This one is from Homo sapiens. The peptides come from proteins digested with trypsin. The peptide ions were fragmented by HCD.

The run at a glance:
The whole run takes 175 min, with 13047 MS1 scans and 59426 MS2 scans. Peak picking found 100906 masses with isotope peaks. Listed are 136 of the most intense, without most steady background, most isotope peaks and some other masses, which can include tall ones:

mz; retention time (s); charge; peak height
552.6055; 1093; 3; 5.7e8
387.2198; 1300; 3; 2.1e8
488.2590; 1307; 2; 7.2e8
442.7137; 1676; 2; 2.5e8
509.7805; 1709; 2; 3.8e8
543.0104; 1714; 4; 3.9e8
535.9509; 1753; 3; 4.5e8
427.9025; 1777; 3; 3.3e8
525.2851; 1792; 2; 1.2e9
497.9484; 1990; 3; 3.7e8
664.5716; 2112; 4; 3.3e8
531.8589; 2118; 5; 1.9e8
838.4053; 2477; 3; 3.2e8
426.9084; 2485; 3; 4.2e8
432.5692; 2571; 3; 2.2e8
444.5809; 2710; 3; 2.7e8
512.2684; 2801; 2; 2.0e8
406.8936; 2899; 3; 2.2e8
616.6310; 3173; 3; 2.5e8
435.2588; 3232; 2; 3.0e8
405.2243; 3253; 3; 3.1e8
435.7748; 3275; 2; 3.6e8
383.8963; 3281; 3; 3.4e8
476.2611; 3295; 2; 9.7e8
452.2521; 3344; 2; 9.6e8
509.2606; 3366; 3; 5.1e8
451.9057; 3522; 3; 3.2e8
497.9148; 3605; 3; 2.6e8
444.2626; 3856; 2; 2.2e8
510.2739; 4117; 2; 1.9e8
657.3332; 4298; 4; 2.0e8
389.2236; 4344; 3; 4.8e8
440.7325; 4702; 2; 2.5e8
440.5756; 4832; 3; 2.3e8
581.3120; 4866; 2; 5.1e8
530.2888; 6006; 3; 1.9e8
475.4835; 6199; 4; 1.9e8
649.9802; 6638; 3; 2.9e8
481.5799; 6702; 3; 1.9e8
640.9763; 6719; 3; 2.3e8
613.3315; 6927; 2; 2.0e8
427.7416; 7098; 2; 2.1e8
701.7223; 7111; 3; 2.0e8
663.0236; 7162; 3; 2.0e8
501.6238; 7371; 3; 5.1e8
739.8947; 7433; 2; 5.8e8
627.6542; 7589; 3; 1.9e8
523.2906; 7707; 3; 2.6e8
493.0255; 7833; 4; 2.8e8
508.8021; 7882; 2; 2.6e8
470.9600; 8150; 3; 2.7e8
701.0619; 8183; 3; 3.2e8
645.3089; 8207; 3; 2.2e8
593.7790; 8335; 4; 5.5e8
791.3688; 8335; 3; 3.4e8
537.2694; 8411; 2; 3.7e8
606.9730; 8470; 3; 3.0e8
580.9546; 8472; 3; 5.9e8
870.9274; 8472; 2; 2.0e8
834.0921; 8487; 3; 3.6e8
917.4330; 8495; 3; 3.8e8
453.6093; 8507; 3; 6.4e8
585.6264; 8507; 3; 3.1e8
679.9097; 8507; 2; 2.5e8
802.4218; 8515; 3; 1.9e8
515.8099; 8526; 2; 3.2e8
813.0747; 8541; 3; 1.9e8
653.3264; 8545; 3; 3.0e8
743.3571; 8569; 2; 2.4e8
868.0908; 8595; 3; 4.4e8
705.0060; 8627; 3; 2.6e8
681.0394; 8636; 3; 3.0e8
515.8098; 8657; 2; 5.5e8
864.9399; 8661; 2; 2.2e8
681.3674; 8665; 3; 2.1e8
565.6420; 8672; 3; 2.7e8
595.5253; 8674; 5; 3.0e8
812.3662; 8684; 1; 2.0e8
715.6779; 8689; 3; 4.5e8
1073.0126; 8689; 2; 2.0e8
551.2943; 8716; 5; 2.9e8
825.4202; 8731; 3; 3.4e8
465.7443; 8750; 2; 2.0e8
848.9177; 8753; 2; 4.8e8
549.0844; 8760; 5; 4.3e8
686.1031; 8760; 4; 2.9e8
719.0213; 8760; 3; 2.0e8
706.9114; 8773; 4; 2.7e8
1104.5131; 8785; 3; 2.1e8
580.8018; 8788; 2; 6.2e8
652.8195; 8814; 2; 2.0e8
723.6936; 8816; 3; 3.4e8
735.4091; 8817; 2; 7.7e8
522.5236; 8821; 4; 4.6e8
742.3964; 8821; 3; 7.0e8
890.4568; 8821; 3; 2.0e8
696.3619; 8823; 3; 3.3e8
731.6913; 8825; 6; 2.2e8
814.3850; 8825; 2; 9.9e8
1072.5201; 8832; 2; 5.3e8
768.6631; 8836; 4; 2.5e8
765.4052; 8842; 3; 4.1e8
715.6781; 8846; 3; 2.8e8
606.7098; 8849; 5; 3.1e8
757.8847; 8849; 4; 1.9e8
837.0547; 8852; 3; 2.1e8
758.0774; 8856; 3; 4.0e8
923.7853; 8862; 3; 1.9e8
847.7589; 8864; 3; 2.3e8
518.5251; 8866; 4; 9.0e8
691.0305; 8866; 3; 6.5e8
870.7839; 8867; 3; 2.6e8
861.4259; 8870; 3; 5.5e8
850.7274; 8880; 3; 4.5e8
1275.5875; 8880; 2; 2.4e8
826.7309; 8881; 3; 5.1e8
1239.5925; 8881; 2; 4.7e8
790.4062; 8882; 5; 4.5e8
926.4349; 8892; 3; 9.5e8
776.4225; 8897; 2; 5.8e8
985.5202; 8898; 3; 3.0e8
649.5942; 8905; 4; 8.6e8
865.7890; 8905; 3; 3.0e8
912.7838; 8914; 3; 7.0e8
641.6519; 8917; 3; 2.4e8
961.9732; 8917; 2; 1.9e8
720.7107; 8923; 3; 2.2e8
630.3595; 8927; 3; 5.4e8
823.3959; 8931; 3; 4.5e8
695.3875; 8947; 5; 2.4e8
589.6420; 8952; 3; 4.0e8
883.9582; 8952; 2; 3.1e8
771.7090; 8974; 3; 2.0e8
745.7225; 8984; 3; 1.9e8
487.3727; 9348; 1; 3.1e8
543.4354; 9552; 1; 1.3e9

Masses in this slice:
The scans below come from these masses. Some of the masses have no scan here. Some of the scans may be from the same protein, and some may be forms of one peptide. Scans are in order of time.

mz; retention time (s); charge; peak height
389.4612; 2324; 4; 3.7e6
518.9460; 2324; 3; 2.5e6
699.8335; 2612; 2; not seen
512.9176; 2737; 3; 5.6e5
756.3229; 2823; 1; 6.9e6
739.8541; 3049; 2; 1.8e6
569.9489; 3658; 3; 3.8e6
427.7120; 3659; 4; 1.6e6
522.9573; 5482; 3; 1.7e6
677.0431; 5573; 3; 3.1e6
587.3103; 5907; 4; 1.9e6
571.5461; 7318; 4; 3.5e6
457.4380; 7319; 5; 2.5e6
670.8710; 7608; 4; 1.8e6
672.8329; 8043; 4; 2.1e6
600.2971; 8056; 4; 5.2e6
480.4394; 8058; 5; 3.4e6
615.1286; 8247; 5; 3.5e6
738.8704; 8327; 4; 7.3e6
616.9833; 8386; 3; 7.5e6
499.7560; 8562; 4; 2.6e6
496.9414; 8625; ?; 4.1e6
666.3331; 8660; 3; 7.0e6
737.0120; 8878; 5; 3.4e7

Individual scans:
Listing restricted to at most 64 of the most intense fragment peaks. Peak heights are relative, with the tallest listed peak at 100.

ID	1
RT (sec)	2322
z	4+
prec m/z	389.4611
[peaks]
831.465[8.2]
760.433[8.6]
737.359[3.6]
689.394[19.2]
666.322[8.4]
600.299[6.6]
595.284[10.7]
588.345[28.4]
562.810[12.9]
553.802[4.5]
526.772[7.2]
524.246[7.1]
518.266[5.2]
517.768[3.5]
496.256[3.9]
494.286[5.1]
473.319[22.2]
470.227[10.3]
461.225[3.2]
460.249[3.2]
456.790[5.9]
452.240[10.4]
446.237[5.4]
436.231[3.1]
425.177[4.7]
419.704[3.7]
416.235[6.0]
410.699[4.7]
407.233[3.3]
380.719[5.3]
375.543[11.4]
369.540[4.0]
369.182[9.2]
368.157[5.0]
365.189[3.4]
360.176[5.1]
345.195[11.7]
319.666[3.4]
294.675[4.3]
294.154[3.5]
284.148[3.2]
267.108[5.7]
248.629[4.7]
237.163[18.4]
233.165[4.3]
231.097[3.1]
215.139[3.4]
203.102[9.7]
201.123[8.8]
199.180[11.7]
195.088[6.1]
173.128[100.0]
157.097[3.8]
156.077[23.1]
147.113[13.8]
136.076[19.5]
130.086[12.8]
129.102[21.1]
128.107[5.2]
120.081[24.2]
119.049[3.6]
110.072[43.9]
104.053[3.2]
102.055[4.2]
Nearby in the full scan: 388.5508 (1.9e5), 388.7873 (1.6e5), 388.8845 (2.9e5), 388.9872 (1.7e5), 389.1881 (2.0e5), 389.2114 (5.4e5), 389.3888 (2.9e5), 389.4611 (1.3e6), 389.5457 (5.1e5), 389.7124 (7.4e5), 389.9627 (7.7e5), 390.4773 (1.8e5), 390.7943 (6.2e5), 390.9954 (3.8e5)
Leading candidate: SLTEHGVAATDGRLK (confidence 99%)
Fragment assignments: 102.055 is Imm-E, 110.072 is Imm-H, 129.102 is y1-H2O+, 130.086 is y1-NH3+, 147.113 is y1+, 157.097 is internal GV, 173.128 is a2+, 195.088 is internal HG, 201.123 is b2+, 203.102 is internal TE-CO, 215.139 is internal LT, 231.097 is internal TE, 237.163 is y4++, 267.108 is internal EH, 294.154 is internal HGV, 294.675 is y5++, 368.157 is internal TEH, 375.543 is y11+++, 380.719 is y7++, 407.233 is y8-H2O++, 416.235 is y8++, 425.177 is internal TEHG, 452.240 is y13+++, 473.319 is y4+, 494.286 is y10++, 553.802 is y11-H2O++, 562.810 is y11++, 588.345 is y5+, 689.394 is y6+, 760.433 is y7+, 831.465 is y8+

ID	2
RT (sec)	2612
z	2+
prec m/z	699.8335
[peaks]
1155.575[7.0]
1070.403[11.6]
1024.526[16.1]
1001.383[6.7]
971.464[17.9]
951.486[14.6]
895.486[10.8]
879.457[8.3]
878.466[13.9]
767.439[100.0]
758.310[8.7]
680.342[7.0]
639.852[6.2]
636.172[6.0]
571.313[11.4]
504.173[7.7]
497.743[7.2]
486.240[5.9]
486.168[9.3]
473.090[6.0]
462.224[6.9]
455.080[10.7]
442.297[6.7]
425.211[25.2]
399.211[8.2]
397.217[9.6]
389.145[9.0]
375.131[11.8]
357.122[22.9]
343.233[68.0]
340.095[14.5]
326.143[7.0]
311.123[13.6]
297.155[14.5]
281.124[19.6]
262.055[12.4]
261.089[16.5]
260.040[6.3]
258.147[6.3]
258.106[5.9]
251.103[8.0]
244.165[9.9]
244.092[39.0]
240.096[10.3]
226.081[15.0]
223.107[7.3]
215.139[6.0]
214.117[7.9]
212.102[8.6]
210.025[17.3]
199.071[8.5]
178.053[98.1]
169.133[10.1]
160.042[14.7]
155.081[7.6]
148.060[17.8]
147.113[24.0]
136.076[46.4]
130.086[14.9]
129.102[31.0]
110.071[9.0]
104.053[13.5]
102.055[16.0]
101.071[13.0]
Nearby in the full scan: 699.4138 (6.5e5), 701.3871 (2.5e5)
Leading candidate: ENMEQPNNVPVK (confidence 99%)
Fragment assignments: 101.071 is Imm-Q, 102.055 is a1+, 104.053 is Imm-M, 129.102 is y1-H2O+, 130.086 is y1-NH3+, 147.113 is y1+, 226.081 is b2-H2O+, 244.092 is b2+, 326.143 is internal PNN, 343.233 is y3+, 357.122 is b3-H2O+, 375.131 is b3+, 389.145 is internal MEQ, 425.211 is internal PNNV, 442.297 is y4+, 486.168 is b4-H2O+, 504.173 is b4+, 767.439 is y7+, 878.466 is y8-NH3+, 895.486 is y8+, 1024.526 is y9+, 1155.575 is y10+

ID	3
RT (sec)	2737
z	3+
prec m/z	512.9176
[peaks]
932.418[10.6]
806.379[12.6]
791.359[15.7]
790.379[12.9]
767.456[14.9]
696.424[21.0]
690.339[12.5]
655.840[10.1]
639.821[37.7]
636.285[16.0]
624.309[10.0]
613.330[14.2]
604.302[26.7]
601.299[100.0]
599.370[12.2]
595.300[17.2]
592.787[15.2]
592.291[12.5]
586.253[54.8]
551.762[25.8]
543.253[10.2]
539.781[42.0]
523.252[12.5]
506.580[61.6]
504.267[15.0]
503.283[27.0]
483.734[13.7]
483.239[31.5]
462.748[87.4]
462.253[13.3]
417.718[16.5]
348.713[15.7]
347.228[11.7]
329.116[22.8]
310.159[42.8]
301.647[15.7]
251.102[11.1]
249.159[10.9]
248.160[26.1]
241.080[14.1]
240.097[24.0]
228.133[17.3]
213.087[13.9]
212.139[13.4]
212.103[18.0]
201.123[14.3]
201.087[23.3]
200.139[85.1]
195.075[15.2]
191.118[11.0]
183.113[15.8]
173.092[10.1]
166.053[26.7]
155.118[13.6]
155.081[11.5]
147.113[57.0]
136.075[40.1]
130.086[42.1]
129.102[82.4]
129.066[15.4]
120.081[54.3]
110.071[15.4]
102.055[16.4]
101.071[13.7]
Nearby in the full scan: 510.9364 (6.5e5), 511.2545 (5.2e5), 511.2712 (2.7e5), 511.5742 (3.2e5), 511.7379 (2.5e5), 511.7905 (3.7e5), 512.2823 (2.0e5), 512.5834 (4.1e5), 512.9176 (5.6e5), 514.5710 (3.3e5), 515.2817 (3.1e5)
Leading candidate: QEAELMSREDVTK with an M+1 precursor (confidence 99%)
Fragment assignments: 101.071 is a1+, 102.055 is Imm-E, 129.102 is y1-H2O+, 130.086 is y1-NH3+, 147.113 is y1+, 240.097 is b2-H2O+, 241.080 is b2-NH3+, 248.160 is y2+, 347.228 is y3+, 417.718 is y7++, 462.253 is y4+, 483.239 is y8++, 506.580 is parent-H2O+++, 539.781 is y9++, 586.253 is b10-H2O++, 595.300 is y10-H2O++, 604.302 is y10++, 636.285 is b11-NH3++, 639.821 is y11++

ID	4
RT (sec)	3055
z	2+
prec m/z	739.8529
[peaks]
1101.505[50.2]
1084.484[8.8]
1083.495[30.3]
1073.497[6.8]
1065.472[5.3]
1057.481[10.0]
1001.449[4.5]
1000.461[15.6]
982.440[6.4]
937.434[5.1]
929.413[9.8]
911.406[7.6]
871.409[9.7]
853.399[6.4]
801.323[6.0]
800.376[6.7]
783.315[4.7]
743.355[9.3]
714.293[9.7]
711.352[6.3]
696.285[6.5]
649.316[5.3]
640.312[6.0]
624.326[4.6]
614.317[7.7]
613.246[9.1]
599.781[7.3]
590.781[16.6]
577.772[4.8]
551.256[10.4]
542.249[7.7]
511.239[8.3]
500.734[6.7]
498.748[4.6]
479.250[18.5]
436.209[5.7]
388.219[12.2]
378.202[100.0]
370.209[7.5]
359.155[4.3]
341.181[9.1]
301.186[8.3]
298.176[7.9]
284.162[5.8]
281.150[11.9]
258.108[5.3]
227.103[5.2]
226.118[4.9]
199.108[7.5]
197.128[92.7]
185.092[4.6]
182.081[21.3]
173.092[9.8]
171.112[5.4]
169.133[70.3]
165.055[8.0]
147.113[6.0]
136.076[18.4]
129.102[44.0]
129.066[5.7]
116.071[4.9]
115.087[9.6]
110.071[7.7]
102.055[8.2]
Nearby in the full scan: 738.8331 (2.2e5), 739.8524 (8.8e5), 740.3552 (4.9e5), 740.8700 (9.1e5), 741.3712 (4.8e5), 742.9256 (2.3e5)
Leading candidate: ATKSPEEGAETPVY (confidence 99%)
Fragment assignments: 102.055 is Imm-E, 129.066 is internal GA, 136.076 is Imm-Y, 169.133 is internal PV-CO, 171.112 is internal TP-CO, 173.092 is b2+, 182.081 is y1+, 185.092 is internal SP, 197.128 is internal PV, 199.108 is internal TP, 227.103 is internal PE, 258.108 is internal EGA, 281.150 is y2+, 284.162 is b3-NH3+, 298.176 is internal TPV, 301.186 is b3+, 359.155 is internal GAET, 370.209 is b4-H2O+, 378.202 is y3+, 388.219 is b4+, 436.209 is b9++, 479.250 is y4+, 500.734 is b10++, 542.249 is b11-H2O++, 551.256 is b11++, 590.781 is b12-H2O++, 599.781 is b12++, 613.246 is internal PEEGAE, 614.317 is b6+, 640.312 is b13-H2O++, 649.316 is b13++, 743.355 is b7+, 800.376 is b8+, 853.399 is b9-H2O+, 871.409 is b9+, 982.440 is b10-H2O+, 1000.461 is b10+, 1083.495 is b11-H2O+, 1084.484 is b11-NH3+, 1101.505 is b11+

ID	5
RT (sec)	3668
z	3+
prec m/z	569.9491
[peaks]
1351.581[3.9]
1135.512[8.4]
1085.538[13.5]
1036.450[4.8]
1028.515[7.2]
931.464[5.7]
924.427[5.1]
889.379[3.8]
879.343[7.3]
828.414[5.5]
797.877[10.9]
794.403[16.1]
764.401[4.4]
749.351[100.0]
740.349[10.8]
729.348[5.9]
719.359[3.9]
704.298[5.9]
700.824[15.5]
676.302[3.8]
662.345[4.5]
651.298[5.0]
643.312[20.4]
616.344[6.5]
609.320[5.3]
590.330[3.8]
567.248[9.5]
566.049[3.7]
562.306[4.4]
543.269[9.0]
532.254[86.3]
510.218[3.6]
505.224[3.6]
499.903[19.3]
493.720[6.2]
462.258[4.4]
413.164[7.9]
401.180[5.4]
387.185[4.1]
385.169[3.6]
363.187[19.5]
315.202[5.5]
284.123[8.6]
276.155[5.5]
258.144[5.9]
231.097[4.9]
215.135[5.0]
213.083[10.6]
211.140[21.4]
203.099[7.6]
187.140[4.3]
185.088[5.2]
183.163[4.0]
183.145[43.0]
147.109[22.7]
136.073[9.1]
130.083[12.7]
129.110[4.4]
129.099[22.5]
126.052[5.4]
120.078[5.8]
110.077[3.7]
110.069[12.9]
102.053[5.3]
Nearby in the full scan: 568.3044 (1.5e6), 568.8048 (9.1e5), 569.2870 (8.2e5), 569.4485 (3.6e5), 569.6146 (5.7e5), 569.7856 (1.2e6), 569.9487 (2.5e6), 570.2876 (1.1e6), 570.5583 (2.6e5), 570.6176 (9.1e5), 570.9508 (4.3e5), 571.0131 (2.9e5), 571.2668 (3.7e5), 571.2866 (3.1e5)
Leading candidate: LPPDAEGPHGQFVSEK (confidence 99%)
Fragment assignments: 258.144 is y2-H2O+, 276.155 is y2+, 284.123 is internal PDA, 363.187 is y3+, 413.164 is internal PDAE, 462.258 is y4+, 499.903 is y14+++, 510.218 is internal PPDAE, 532.254 is y15+++, 543.269 is y10++, 609.320 is y5+, 643.312 is y12++, 700.824 is y13++, 740.349 is y14-H2O++, 749.351 is y14++, 794.403 is y7+, 797.877 is y15++, 931.464 is y8+, 1028.515 is y9+, 1085.538 is y10+

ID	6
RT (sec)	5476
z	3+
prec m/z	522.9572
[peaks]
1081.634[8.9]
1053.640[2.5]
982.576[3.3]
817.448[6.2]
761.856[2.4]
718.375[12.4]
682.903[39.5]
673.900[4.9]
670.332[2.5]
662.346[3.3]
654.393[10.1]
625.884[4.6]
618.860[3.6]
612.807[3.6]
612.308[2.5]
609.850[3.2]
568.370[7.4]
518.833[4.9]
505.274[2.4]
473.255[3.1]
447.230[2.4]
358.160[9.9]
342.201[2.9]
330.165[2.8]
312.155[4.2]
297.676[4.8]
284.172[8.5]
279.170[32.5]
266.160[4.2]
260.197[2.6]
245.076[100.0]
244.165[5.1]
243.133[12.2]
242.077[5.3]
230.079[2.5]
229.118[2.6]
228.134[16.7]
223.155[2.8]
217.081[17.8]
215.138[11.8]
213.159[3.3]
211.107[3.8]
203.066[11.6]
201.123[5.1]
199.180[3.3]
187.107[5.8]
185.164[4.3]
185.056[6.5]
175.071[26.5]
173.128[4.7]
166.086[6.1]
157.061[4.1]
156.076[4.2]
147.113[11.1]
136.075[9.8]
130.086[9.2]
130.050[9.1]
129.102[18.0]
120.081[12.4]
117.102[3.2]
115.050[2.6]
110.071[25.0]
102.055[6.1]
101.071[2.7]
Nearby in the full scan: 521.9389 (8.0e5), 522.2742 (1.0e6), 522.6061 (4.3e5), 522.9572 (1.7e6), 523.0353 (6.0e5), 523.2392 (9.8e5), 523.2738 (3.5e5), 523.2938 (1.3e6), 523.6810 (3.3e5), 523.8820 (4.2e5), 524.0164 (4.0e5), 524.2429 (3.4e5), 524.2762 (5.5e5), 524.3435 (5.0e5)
Leading candidate: DSGGDVTRIGLIVHK (confidence 99%)
Fragment assignments: 110.071 is Imm-H, 129.102 is y1-H2O+, 130.086 is y1-NH3+, 147.113 is y1+, 175.071 is a2+, 185.056 is b2-H2O+, 203.066 is b2+, 242.077 is b3-H2O+, 266.160 is y2-H2O+, 284.172 is y2+, 518.833 is y9++, 568.370 is y10++, 625.884 is y11++, 654.393 is y12++, 673.900 is y13-H2O++, 682.903 is y13++

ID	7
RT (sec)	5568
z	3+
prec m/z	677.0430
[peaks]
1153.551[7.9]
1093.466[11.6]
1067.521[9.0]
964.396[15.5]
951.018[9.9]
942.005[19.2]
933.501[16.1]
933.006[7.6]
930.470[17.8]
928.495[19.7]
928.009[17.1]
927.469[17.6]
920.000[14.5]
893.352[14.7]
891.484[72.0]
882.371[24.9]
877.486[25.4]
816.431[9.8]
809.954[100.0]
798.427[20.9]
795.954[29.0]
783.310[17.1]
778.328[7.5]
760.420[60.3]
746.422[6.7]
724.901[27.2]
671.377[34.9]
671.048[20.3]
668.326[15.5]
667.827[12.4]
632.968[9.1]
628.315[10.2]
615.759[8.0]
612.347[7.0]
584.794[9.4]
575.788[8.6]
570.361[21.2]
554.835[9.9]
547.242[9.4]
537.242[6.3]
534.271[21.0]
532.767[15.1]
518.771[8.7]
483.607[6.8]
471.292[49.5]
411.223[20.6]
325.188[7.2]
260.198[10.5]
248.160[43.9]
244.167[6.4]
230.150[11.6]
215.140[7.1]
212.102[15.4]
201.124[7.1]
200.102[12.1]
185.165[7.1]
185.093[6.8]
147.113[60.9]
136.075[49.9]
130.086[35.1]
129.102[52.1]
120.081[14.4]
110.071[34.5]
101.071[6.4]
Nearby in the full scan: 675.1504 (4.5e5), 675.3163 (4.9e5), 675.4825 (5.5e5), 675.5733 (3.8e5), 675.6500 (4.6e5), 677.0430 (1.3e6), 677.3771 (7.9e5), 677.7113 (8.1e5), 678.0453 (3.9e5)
Leading candidate: RNELVIRVQPNEAVYTK (confidence 90%)
Fragment assignments: 101.071 is Imm-Q, 129.102 is y1-H2O+, 130.086 is y1-NH3+, 136.075 is Imm-Y, 147.113 is y1+, 212.102 is internal PN, 230.150 is y2-H2O+, 248.160 is y2+, 325.188 is internal VQP, 411.223 is y3+, 554.835 is b9++, 612.347 is b5+, 724.901 is b12++, 760.420 is b13++, 809.954 is b14++, 891.484 is b15++, 928.009 is y16-H2O++, 928.495 is y16-NH3++, 933.006 is b16-H2O++, 933.501 is b16-NH3++, 942.005 is b16++

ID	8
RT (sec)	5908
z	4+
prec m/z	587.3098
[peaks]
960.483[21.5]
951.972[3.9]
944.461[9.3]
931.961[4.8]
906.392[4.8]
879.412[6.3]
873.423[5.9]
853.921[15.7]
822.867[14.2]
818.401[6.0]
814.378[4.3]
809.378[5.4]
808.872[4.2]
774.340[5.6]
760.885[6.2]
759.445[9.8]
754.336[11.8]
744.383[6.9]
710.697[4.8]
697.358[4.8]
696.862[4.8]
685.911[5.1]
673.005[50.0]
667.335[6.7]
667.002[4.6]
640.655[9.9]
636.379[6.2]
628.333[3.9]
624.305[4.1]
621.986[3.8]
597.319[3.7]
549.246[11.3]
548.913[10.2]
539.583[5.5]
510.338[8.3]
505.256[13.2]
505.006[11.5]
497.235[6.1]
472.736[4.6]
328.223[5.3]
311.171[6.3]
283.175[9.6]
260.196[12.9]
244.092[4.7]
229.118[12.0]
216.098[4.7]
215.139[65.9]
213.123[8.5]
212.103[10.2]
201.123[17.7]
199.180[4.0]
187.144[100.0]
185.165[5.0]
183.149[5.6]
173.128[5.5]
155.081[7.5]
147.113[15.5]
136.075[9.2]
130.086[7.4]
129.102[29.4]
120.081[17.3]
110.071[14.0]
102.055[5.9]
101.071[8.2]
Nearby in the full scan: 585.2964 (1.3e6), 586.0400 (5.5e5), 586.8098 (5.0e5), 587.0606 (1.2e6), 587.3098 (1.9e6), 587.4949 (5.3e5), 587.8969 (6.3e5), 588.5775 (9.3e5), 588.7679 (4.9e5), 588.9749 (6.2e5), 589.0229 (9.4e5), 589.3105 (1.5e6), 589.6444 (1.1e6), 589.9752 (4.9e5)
Leading candidate: TILPGGVADQHGRLC(+57.02)SGDHILK with an M+2 precursor (confidence 99%)
Fragment assignments: 101.071 is Imm-Q, 110.071 is Imm-H, 129.102 is y1-H2O+, 130.086 is y1-NH3+, 147.113 is y1+, 155.081 is internal PG, 187.144 is y3++, 212.103 is internal PGG, 215.139 is b2+, 216.098 is internal DQ-CO, 244.092 is internal DQ, 260.196 is y2+, 311.171 is internal PGGV, 328.223 is b3+, 497.235 is internal PGGVAD, 505.006 is y19++++, 505.256 is y19++++ isotope, 510.338 is y4+, 628.333 is y11++, 640.655 is y18+++, 673.005 is y19+++, 696.862 is y12++, 697.358 is y12++ isotope, 710.697 is y20+++, 760.885 is y13++, 818.401 is y14++, 853.921 is y15++, 931.961 is y17++, 951.972 is y18-NH3++, 960.483 is y18++

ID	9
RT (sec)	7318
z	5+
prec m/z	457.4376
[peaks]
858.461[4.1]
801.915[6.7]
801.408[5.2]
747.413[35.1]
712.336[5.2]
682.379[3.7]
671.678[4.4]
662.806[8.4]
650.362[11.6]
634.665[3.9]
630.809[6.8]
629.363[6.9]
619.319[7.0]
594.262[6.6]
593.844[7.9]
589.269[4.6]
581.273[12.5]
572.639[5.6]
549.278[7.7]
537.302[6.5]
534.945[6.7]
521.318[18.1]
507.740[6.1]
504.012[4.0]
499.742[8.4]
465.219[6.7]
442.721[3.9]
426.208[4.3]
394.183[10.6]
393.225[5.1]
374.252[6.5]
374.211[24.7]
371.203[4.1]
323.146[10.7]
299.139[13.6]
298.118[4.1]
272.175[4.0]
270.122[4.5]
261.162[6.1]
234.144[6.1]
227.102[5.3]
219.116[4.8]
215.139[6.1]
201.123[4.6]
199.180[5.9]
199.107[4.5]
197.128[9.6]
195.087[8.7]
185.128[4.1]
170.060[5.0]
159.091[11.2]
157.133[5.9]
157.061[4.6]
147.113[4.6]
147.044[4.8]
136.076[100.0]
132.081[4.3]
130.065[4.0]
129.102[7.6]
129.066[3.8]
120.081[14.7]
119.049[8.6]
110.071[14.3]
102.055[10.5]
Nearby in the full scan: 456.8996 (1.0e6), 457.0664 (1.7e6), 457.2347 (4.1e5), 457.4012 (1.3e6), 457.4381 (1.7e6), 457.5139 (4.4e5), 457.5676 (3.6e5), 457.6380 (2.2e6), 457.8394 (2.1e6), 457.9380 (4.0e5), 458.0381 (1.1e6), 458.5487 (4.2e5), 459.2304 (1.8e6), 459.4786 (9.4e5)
Leading candidate: YYNSDVHRAAFVLPEFARK (confidence 99%)
Fragment assignments: 102.055 is Imm-E, 110.071 is Imm-H, 120.081 is Imm-F, 129.102 is y1-H2O+, 136.076 is Imm-Y, 147.113 is y1+, 199.107 is internal PE-CO, 227.102 is internal PE, 261.162 is y4++, 299.139 is a2+, 374.211 is y6++, 374.252 is y3+, 393.225 is y10+++, 521.318 is y4+, 589.269 is b10++, 650.362 is y5+, 662.806 is b11++, 712.336 is b12++, 747.413 is y6+

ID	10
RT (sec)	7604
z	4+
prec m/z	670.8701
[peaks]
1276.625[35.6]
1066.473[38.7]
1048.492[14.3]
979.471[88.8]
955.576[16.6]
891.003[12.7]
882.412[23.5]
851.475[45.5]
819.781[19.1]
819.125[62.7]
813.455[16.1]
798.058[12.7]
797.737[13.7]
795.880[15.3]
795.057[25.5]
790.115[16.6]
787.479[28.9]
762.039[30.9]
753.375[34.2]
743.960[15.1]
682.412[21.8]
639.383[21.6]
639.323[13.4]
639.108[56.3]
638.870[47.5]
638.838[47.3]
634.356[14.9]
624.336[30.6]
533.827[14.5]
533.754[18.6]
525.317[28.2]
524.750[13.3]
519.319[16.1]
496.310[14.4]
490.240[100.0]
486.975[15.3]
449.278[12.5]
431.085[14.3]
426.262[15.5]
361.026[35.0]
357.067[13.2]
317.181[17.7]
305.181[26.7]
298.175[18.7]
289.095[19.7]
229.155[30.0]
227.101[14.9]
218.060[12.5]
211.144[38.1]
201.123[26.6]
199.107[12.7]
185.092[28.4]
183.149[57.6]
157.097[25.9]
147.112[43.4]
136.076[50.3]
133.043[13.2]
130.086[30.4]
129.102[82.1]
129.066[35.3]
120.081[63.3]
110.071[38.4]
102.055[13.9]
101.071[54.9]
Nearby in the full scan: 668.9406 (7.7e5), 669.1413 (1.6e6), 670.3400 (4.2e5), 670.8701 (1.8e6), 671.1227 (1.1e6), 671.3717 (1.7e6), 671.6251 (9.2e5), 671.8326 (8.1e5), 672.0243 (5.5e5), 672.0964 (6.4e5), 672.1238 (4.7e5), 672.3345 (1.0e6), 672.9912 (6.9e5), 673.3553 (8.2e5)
Leading candidate: GAPSGTVRIGVAKPLPLSPEEGYVSAK (confidence 90%)
Fragment assignments: 101.071 is a2+, 102.055 is Imm-E, 129.066 is b2+, 129.102 is y1-H2O+, 130.086 is y1-NH3+, 136.076 is Imm-Y, 147.112 is y1+, 201.123 is y2-NH3+, 298.175 is internal PLS, 305.181 is y3+, 490.240 is y9++, 524.750 is y10-H2O++, 533.754 is y10++, 624.336 is y6+, 753.375 is y7+, 790.115 is y23+++, 819.125 is y24+++, 851.475 is y25+++, 882.412 is y8+, 979.471 is y9+, 1048.492 is y10-H2O+, 1276.625 is y12+

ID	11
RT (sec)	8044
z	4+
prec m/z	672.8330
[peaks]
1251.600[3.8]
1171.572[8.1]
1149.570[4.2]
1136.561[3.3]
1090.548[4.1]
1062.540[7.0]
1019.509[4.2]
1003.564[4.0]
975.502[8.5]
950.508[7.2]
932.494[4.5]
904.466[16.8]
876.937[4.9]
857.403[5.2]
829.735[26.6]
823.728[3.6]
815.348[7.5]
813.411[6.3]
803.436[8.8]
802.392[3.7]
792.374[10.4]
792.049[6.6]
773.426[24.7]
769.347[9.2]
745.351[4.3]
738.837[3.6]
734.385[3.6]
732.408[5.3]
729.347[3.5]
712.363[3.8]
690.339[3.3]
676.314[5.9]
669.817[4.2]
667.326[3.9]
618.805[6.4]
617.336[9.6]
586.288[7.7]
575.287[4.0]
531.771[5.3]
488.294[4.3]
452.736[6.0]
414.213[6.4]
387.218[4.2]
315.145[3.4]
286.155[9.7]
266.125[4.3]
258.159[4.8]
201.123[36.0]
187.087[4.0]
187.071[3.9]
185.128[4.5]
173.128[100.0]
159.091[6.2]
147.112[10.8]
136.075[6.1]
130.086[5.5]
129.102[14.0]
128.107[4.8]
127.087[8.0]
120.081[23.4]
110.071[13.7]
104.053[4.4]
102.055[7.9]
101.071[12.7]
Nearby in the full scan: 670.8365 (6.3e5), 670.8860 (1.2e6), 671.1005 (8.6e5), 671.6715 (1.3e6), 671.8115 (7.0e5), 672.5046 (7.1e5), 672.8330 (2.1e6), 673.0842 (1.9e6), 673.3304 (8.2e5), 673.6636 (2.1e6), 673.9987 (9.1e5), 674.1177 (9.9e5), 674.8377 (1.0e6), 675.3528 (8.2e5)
Leading candidate: TVLAIRYDAFGEDSSSAMGVENRAK with an M+1 precursor (confidence 99%)
Fragment assignments: 102.055 is Imm-E, 104.053 is Imm-M, 120.081 is Imm-F, 129.102 is y1-H2O+, 130.086 is y1-NH3+, 136.075 is Imm-Y, 147.112 is y1+, 173.128 is a2+, 185.128 is internal LA, 187.071 is internal DA, 201.123 is b2+, 387.218 is y7++, 452.736 is y8++, 488.294 is y4+, 531.771 is y10++, 575.287 is y11++, 617.336 is y5+, 618.805 is y12++, 676.314 is y13++, 769.347 is y15++, 773.426 is y7+, 829.735 is y23+++, 904.466 is y8+, 975.502 is y9+, 1003.564 is b9+, 1062.540 is y10+, 1149.570 is y11+

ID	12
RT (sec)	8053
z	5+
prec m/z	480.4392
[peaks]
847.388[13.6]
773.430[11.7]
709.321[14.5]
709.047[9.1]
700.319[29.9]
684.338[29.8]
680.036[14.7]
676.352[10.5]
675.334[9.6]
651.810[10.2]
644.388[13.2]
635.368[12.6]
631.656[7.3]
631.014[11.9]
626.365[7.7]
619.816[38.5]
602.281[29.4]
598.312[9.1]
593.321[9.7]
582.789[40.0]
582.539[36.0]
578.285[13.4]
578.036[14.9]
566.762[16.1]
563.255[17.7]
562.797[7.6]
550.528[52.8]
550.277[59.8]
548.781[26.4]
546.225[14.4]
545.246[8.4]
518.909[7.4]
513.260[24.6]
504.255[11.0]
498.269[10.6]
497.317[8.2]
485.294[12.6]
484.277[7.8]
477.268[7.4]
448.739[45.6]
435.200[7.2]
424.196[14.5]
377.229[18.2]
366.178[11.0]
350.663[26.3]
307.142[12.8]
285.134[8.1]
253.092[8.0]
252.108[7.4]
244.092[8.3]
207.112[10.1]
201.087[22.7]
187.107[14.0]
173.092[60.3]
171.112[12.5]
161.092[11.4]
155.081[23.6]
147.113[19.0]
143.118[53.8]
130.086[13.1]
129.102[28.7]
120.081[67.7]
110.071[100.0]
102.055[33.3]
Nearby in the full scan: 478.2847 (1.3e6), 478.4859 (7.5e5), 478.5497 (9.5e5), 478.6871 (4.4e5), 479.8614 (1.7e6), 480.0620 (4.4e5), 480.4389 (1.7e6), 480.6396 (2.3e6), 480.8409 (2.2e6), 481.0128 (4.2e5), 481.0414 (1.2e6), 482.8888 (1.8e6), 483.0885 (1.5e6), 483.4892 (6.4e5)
Leading candidate: AEVRLQFHDVAGDIFHQQC(+57.02)K (confidence 99%)
Fragment assignments: 102.055 is Imm-E, 110.071 is Imm-H, 120.081 is Imm-F, 129.102 is y1-H2O+, 130.086 is y1-NH3+, 143.118 is internal VA-CO, 147.113 is y1+, 171.112 is internal VA, 173.092 is a2+, 201.087 is b2+, 244.092 is internal AGD, 253.092 is internal HD, 285.134 is internal FH, 307.142 is y2+, 350.663 is y5++, 424.196 is y6++, 435.200 is y3+, 497.317 is internal VRLQ, 518.909 is y13+++, 545.246 is y4-H2O+, 548.781 is b9++, 563.255 is y4+, 566.762 is y9++, 598.312 is b10++, 602.281 is y10++, 651.810 is y11++, 700.319 is y5+, 709.321 is y12++, 847.388 is y6+

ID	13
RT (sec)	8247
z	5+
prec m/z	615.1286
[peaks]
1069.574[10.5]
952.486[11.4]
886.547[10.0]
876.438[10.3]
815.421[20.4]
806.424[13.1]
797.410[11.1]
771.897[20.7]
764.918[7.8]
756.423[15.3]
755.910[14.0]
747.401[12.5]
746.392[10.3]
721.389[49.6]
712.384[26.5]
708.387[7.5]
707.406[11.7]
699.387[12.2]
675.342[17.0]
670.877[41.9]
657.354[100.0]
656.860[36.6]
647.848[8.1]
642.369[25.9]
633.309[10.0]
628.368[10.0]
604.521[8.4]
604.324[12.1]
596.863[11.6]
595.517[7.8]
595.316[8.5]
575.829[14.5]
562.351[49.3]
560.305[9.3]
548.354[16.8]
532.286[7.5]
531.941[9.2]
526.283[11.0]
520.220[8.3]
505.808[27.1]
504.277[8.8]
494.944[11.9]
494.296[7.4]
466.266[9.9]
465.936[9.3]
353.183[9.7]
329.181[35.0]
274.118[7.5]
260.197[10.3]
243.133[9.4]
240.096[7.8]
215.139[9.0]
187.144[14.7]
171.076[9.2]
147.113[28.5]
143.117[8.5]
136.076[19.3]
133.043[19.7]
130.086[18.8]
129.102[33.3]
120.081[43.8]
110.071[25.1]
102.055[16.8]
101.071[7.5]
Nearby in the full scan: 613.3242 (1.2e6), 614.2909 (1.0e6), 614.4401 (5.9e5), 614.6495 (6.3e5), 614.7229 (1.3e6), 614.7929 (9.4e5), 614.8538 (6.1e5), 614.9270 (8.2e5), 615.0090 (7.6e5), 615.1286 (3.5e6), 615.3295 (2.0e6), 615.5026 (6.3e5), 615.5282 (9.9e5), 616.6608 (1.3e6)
Leading candidate: LRVGDRIVTIC(+57.02)GTSTEGMTHTQAVNLLK with an M+1 precursor (confidence 90%)
Fragment assignments: 101.071 is Imm-Q, 102.055 is Imm-E, 110.071 is Imm-H, 129.102 is y1-H2O+, 130.086 is y1-NH3+, 133.043 is Imm-C(cam), 147.113 is y1+, 187.144 is y3++, 215.139 is internal TI, 260.197 is y2+, 505.808 is b9++, 562.351 is b10++, 642.369 is b11++, 647.848 is y12-H2O++, 656.860 is y12++, 670.877 is b12++, 721.389 is b13++, 755.910 is b14-H2O++, 764.918 is b14++, 771.897 is y14++, 806.424 is b15-H2O++, 815.421 is y15++, 886.547 is y8+

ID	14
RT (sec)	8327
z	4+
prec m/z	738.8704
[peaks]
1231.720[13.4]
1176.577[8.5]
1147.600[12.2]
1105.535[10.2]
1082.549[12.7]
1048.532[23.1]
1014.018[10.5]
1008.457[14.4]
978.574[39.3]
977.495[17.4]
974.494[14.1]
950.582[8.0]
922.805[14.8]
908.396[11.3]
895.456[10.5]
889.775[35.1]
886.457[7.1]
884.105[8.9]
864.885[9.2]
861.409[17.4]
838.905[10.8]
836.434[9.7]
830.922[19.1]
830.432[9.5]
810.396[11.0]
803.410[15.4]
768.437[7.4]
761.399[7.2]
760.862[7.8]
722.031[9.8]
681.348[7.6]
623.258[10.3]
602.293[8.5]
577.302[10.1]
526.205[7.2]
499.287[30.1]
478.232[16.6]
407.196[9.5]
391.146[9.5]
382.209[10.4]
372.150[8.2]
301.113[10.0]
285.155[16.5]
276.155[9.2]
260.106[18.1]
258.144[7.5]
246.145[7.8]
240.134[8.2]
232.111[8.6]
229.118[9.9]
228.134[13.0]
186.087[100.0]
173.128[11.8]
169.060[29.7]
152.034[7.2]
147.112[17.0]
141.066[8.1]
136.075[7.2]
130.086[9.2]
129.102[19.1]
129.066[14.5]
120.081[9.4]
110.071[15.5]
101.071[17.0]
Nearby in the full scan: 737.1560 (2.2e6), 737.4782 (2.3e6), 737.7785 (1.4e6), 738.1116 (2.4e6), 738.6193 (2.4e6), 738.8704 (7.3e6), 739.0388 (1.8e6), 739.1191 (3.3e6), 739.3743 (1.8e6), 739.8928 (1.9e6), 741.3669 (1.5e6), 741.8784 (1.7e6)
Leading candidate: GQVC(+57.02)VMIHSGSRGLGHQVATDALVAMEK with an M+1 precursor (confidence 99%)
Fragment assignments: 101.071 is Imm-Q, 110.071 is Imm-H, 129.102 is y1-H2O+, 130.086 is y1-NH3+, 147.112 is y1+, 169.060 is b2-NH3+, 186.087 is b2+, 228.134 is internal QV, 232.111 is internal VC(+57.02)-CO, 258.144 is y2-H2O+, 260.106 is internal VC(+57.02), 276.155 is y2+, 285.155 is b3+, 391.146 is internal C(+57.02)VM, 407.196 is y3+, 478.232 is y4+, 577.302 is y5+, 602.293 is b17+++, 722.031 is y21+++, 803.410 is y23+++, 836.434 is y24+++, 838.905 is b16++, 889.775 is y25+++, 922.805 is y26+++, 977.495 is y9+, 1014.018 is y20++, 1048.532 is y10+, 1082.549 is y21++, 1147.600 is y11+

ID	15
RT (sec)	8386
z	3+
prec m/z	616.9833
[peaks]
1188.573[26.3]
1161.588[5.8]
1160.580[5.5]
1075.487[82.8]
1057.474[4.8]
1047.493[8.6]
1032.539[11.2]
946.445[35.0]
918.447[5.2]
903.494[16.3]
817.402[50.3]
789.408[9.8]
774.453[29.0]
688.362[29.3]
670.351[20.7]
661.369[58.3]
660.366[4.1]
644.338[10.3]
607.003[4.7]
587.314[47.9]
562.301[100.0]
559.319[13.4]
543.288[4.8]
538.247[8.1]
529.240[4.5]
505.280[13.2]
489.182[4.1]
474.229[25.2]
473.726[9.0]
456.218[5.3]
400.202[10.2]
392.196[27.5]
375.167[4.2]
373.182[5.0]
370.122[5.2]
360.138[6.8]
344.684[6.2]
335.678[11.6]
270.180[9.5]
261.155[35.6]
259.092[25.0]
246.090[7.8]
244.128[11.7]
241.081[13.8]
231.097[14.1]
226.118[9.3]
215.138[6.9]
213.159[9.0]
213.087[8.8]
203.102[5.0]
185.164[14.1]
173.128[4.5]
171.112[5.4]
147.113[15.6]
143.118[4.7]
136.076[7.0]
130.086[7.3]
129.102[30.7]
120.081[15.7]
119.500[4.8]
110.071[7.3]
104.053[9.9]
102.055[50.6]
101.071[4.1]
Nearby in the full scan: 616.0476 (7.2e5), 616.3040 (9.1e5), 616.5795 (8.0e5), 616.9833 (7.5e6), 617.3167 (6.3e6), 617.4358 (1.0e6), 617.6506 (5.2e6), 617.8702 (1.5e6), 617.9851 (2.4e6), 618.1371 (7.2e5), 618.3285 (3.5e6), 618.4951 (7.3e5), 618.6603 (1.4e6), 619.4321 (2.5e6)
Leading candidate: RSETITEEELVGLMNK (confidence 99%)
Fragment assignments: 102.055 is Imm-E, 104.053 is Imm-M, 129.102 is y1-H2O+, 130.086 is y1-NH3+, 143.118 is internal GL-CO, 147.113 is y1+, 171.112 is internal GL, 185.164 is internal LV-CO, 203.102 is internal ET-CO, 213.087 is internal ET-H2O, 213.159 is internal LV, 215.138 is internal TI, 231.097 is internal ET, 241.081 is internal EE-H2O, 244.128 is y2-NH3+, 246.090 is internal MN, 259.092 is internal EE, 261.155 is y2+, 270.180 is internal LVG, 335.678 is b6-H2O++, 344.684 is b6++, 360.138 is internal TEE, 373.182 is b3+, 375.167 is y3-NH3+, 392.196 is y3+, 400.202 is b7-H2O++, 456.218 is b4-H2O+, 473.726 is b8++, 474.229 is b4+, 489.182 is internal TEEE, 505.280 is y4+, 529.240 is b9-H2O++, 538.247 is b9++, 559.319 is a5+, 562.301 is y5+, 587.314 is b5+, 644.338 is y6-NH3+, 660.366 is a6+, 661.369 is y6+, 670.351 is b6-H2O+, 688.362 is b6+, 774.453 is y7+, 789.408 is a7+, 817.402 is b7+, 903.494 is y8+, 918.447 is a8+, 946.445 is b8+, 1032.539 is y9+, 1047.493 is a9+, 1057.474 is b9-H2O+, 1075.487 is b9+, 1160.580 is a10+, 1161.588 is y10+, 1188.573 is b10+

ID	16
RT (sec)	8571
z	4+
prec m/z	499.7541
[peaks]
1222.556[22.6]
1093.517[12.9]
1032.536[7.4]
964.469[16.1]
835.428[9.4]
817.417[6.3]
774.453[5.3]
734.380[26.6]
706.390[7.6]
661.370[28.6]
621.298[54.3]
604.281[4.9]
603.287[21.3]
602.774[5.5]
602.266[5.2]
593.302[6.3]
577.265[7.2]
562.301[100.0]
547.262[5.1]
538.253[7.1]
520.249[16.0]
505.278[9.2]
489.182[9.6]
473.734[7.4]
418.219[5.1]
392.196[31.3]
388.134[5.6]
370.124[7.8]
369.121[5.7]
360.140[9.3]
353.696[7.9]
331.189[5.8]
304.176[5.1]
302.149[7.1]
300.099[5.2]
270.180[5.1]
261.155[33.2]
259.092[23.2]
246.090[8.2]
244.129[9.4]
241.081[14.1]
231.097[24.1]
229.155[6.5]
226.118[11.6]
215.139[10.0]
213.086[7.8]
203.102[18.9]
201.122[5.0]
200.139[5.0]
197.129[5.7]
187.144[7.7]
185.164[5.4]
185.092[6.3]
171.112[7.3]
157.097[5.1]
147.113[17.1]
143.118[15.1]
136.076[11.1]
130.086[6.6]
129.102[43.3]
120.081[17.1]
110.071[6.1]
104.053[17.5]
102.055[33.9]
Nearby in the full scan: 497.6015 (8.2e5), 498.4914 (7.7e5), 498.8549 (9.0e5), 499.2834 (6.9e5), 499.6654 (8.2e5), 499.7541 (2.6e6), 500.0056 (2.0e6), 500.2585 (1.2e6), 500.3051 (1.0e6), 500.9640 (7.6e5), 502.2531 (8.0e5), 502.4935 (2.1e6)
Against scan 15, the neutral mass is about 147.06 Da heavier. Shared peaks include scan 15's y1+, y2+, y3+, y4+, y5+, y6+, y7+ and y9+. Shifted by that mass, divided by the ion's charge: that scan's b3+ to 520.249 (b4+ here), b4+ to 621.298 (b5+ here), b5+ to 734.380 (b6+ here), b6+ to 835.428 (b7+ here), b6++ to 418.219 (b7++ here).
Leading candidate: FRSETITEEELVGLMNK (confidence 99%)
Fragment assignments: 102.055 is Imm-E, 104.053 is Imm-M, 120.081 is Imm-F, 129.102 is y1-H2O+, 130.086 is y1-NH3+, 143.118 is internal GL-CO, 147.113 is y1+, 157.097 is internal VG, 171.112 is internal GL, 187.144 is internal TI-CO, 197.129 is internal TI-H2O, 203.102 is internal ET-CO, 213.086 is internal ET-H2O, 215.139 is internal TI, 231.097 is internal ET, 241.081 is internal EE-H2O, 244.129 is y2-NH3+, 246.090 is internal MN, 259.092 is internal EE, 261.155 is y2+, 270.180 is internal LVG, 302.149 is b5-H2O++, 304.176 is b2+, 331.189 is y6++, 360.140 is internal TEE, 370.124 is internal EEE-H2O, 388.134 is internal EEE, 392.196 is y3+, 418.219 is b7++, 473.734 is b8-H2O++, 489.182 is internal TEEE, 505.278 is y4+, 520.249 is b4+, 538.253 is b9-H2O++, 547.262 is b9++, 562.301 is y5+, 593.302 is a5+, 602.774 is b10-H2O++, 603.287 is b5-H2O+, 621.298 is b5+, 661.370 is y6+, 706.390 is a6+, 734.380 is b6+, 774.453 is y7+, 817.417 is b7-H2O+, 835.428 is b7+, 964.469 is b8+, 1032.536 is y9+, 1093.517 is b9+, 1222.556 is b10+

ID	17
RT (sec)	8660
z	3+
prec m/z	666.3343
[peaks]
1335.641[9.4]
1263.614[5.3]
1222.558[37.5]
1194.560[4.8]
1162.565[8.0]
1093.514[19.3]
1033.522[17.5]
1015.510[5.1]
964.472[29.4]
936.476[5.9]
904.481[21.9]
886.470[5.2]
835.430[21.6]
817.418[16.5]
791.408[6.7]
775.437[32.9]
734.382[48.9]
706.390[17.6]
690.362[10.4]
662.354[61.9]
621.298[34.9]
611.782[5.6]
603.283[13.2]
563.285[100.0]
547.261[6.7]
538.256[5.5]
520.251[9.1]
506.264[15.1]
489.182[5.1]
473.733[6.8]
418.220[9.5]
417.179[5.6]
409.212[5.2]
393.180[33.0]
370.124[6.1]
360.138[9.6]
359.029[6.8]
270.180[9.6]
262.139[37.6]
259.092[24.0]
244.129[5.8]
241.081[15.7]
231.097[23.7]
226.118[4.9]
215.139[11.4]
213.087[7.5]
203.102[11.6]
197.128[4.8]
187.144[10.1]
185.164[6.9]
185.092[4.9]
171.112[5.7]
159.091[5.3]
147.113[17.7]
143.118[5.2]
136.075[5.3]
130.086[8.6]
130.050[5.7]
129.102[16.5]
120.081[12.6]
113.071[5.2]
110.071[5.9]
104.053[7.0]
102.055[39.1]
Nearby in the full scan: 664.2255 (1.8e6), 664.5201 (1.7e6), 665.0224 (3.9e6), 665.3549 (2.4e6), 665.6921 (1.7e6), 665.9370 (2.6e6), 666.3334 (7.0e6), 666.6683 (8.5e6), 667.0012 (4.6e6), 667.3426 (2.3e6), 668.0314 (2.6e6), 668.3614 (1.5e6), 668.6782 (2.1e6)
Compared with scan 16, the neutral mass is about 0.99 Da heavier. Recurring here: that scan's b6+, b7+, b7++, b8+, b9+, b9++, b10+ and y1+. Shifted by that mass: that scan's y3+ to 393.180, y4+ to 506.264, y5+ to 563.285, y6+ to 662.354, y7+ to 775.437.
Leading candidate: FRSETITEEELVGLMN(+0.98)K (confidence 99%)
Fragment assignments: 102.055 is Imm-E, 104.053 is Imm-M, 120.081 is Imm-F, 129.102 is y1-H2O+, 130.086 is y1-NH3+, 143.118 is internal GL-CO, 147.113 is y1+, 171.112 is internal GL, 187.144 is internal TI-CO, 197.128 is internal TI-H2O, 203.102 is internal ET-CO, 213.087 is internal ET-H2O, 215.139 is internal TI, 231.097 is internal ET, 241.081 is internal EE-H2O, 244.129 is y2-H2O+, 259.092 is internal EE, 262.139 is y2+, 270.180 is internal LVG, 360.138 is internal TEE, 393.180 is y3+, 409.212 is b7-H2O++, 417.179 is internal GLMN(+0.98), 418.220 is b7++, 473.733 is b8-H2O++, 489.182 is internal TEEE, 506.264 is y4+, 520.251 is b4+, 538.256 is b9-H2O++, 547.261 is b9++, 563.285 is y5+, 603.283 is b5-H2O+, 611.782 is b10++, 621.298 is b5+, 662.354 is y6+, 706.390 is a6+, 734.382 is b6+, 775.437 is y7+, 817.418 is b7-H2O+, 835.430 is b7+, 886.470 is y8-H2O+, 904.481 is y8+, 936.476 is a8+, 964.472 is b8+, 1015.510 is y9-H2O+, 1033.522 is y9+, 1093.514 is b9+, 1162.565 is y10+, 1194.560 is a10+, 1222.558 is b10+, 1263.614 is y11+, 1335.641 is b11+

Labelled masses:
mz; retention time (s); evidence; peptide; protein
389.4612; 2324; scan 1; SLTEHGVAATDGRLK; MPDZ
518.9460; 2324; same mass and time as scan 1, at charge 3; SLTEHGVAATDGRLK; MPDZ
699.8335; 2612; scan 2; ENMEQPNNVPVK; PLCL2
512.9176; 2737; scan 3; QEAELMSREDVTK with an M+1 precursor; MPDZ
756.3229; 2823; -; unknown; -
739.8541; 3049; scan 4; ATKSPEEGAETPVY; CBR1
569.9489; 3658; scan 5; LPPDAEGPHGQFVSEK; CBR1
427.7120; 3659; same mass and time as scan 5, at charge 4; LPPDAEGPHGQFVSEK; CBR1
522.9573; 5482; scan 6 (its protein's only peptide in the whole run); DSGGDVTRIGLIVHK; HOGA1 (rests on one peptide)
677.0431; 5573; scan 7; RNELVIRVQPNEAVYTK; G6PD
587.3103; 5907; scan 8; TILPGGVADQHGRLC(+57.02)SGDHILK with an M+2 precursor; MPDZ
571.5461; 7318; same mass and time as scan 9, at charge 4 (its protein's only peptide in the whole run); YYNSDVHRAAFVLPEFARK; SRM (rests on one peptide)
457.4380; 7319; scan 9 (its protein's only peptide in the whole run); YYNSDVHRAAFVLPEFARK; SRM (rests on one peptide)
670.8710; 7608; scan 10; GAPSGTVRIGVAKPLPLSPEEGYVSAK; MPDZ
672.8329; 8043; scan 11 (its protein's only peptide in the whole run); TVLAIRYDAFGEDSSSAMGVENRAK with an M+1 precursor; NOP58 (rests on one peptide)
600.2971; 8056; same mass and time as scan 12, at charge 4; AEVRLQFHDVAGDIFHQQC(+57.02)K; G6PD
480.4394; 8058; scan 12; AEVRLQFHDVAGDIFHQQC(+57.02)K; G6PD
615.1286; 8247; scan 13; LRVGDRIVTIC(+57.02)GTSTEGMTHTQAVNLLK with an M+1 precursor; MPDZ
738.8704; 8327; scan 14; GQVC(+57.02)VMIHSGSRGLGHQVATDALVAMEK with an M+1 precursor; RTCB
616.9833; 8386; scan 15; RSETITEEELVGLMNK; CBR1
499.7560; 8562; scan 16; FRSETITEEELVGLMNK; CBR1
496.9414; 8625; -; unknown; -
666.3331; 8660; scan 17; FRSETITEEELVGLMN(+0.98)K; CBR1
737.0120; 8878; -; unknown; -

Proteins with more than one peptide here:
- Scans 1, 3, 8, 10 and 13: 5 peptides of Multiple PDZ domain protein (MPDZ, O75970). These scans cover residues 283-304, 466-478, 773-799, 1510-1524 and 1907-1934 of its 2070 residues.
- Scans 4, 5, 15, 16 and 17: 4 peptides of Carbonyl reductase [NADPH] 1 (CBR1, P16152). These scans cover residues 158-174, 240-253 and 257-272 of its 277 residues.
- Scans 7 and 12: 2 peptides of Glucose-6-phosphate 1-dehydrogenase (G6PD, P11413). These scans cover residues 367-403 of its 515 residues.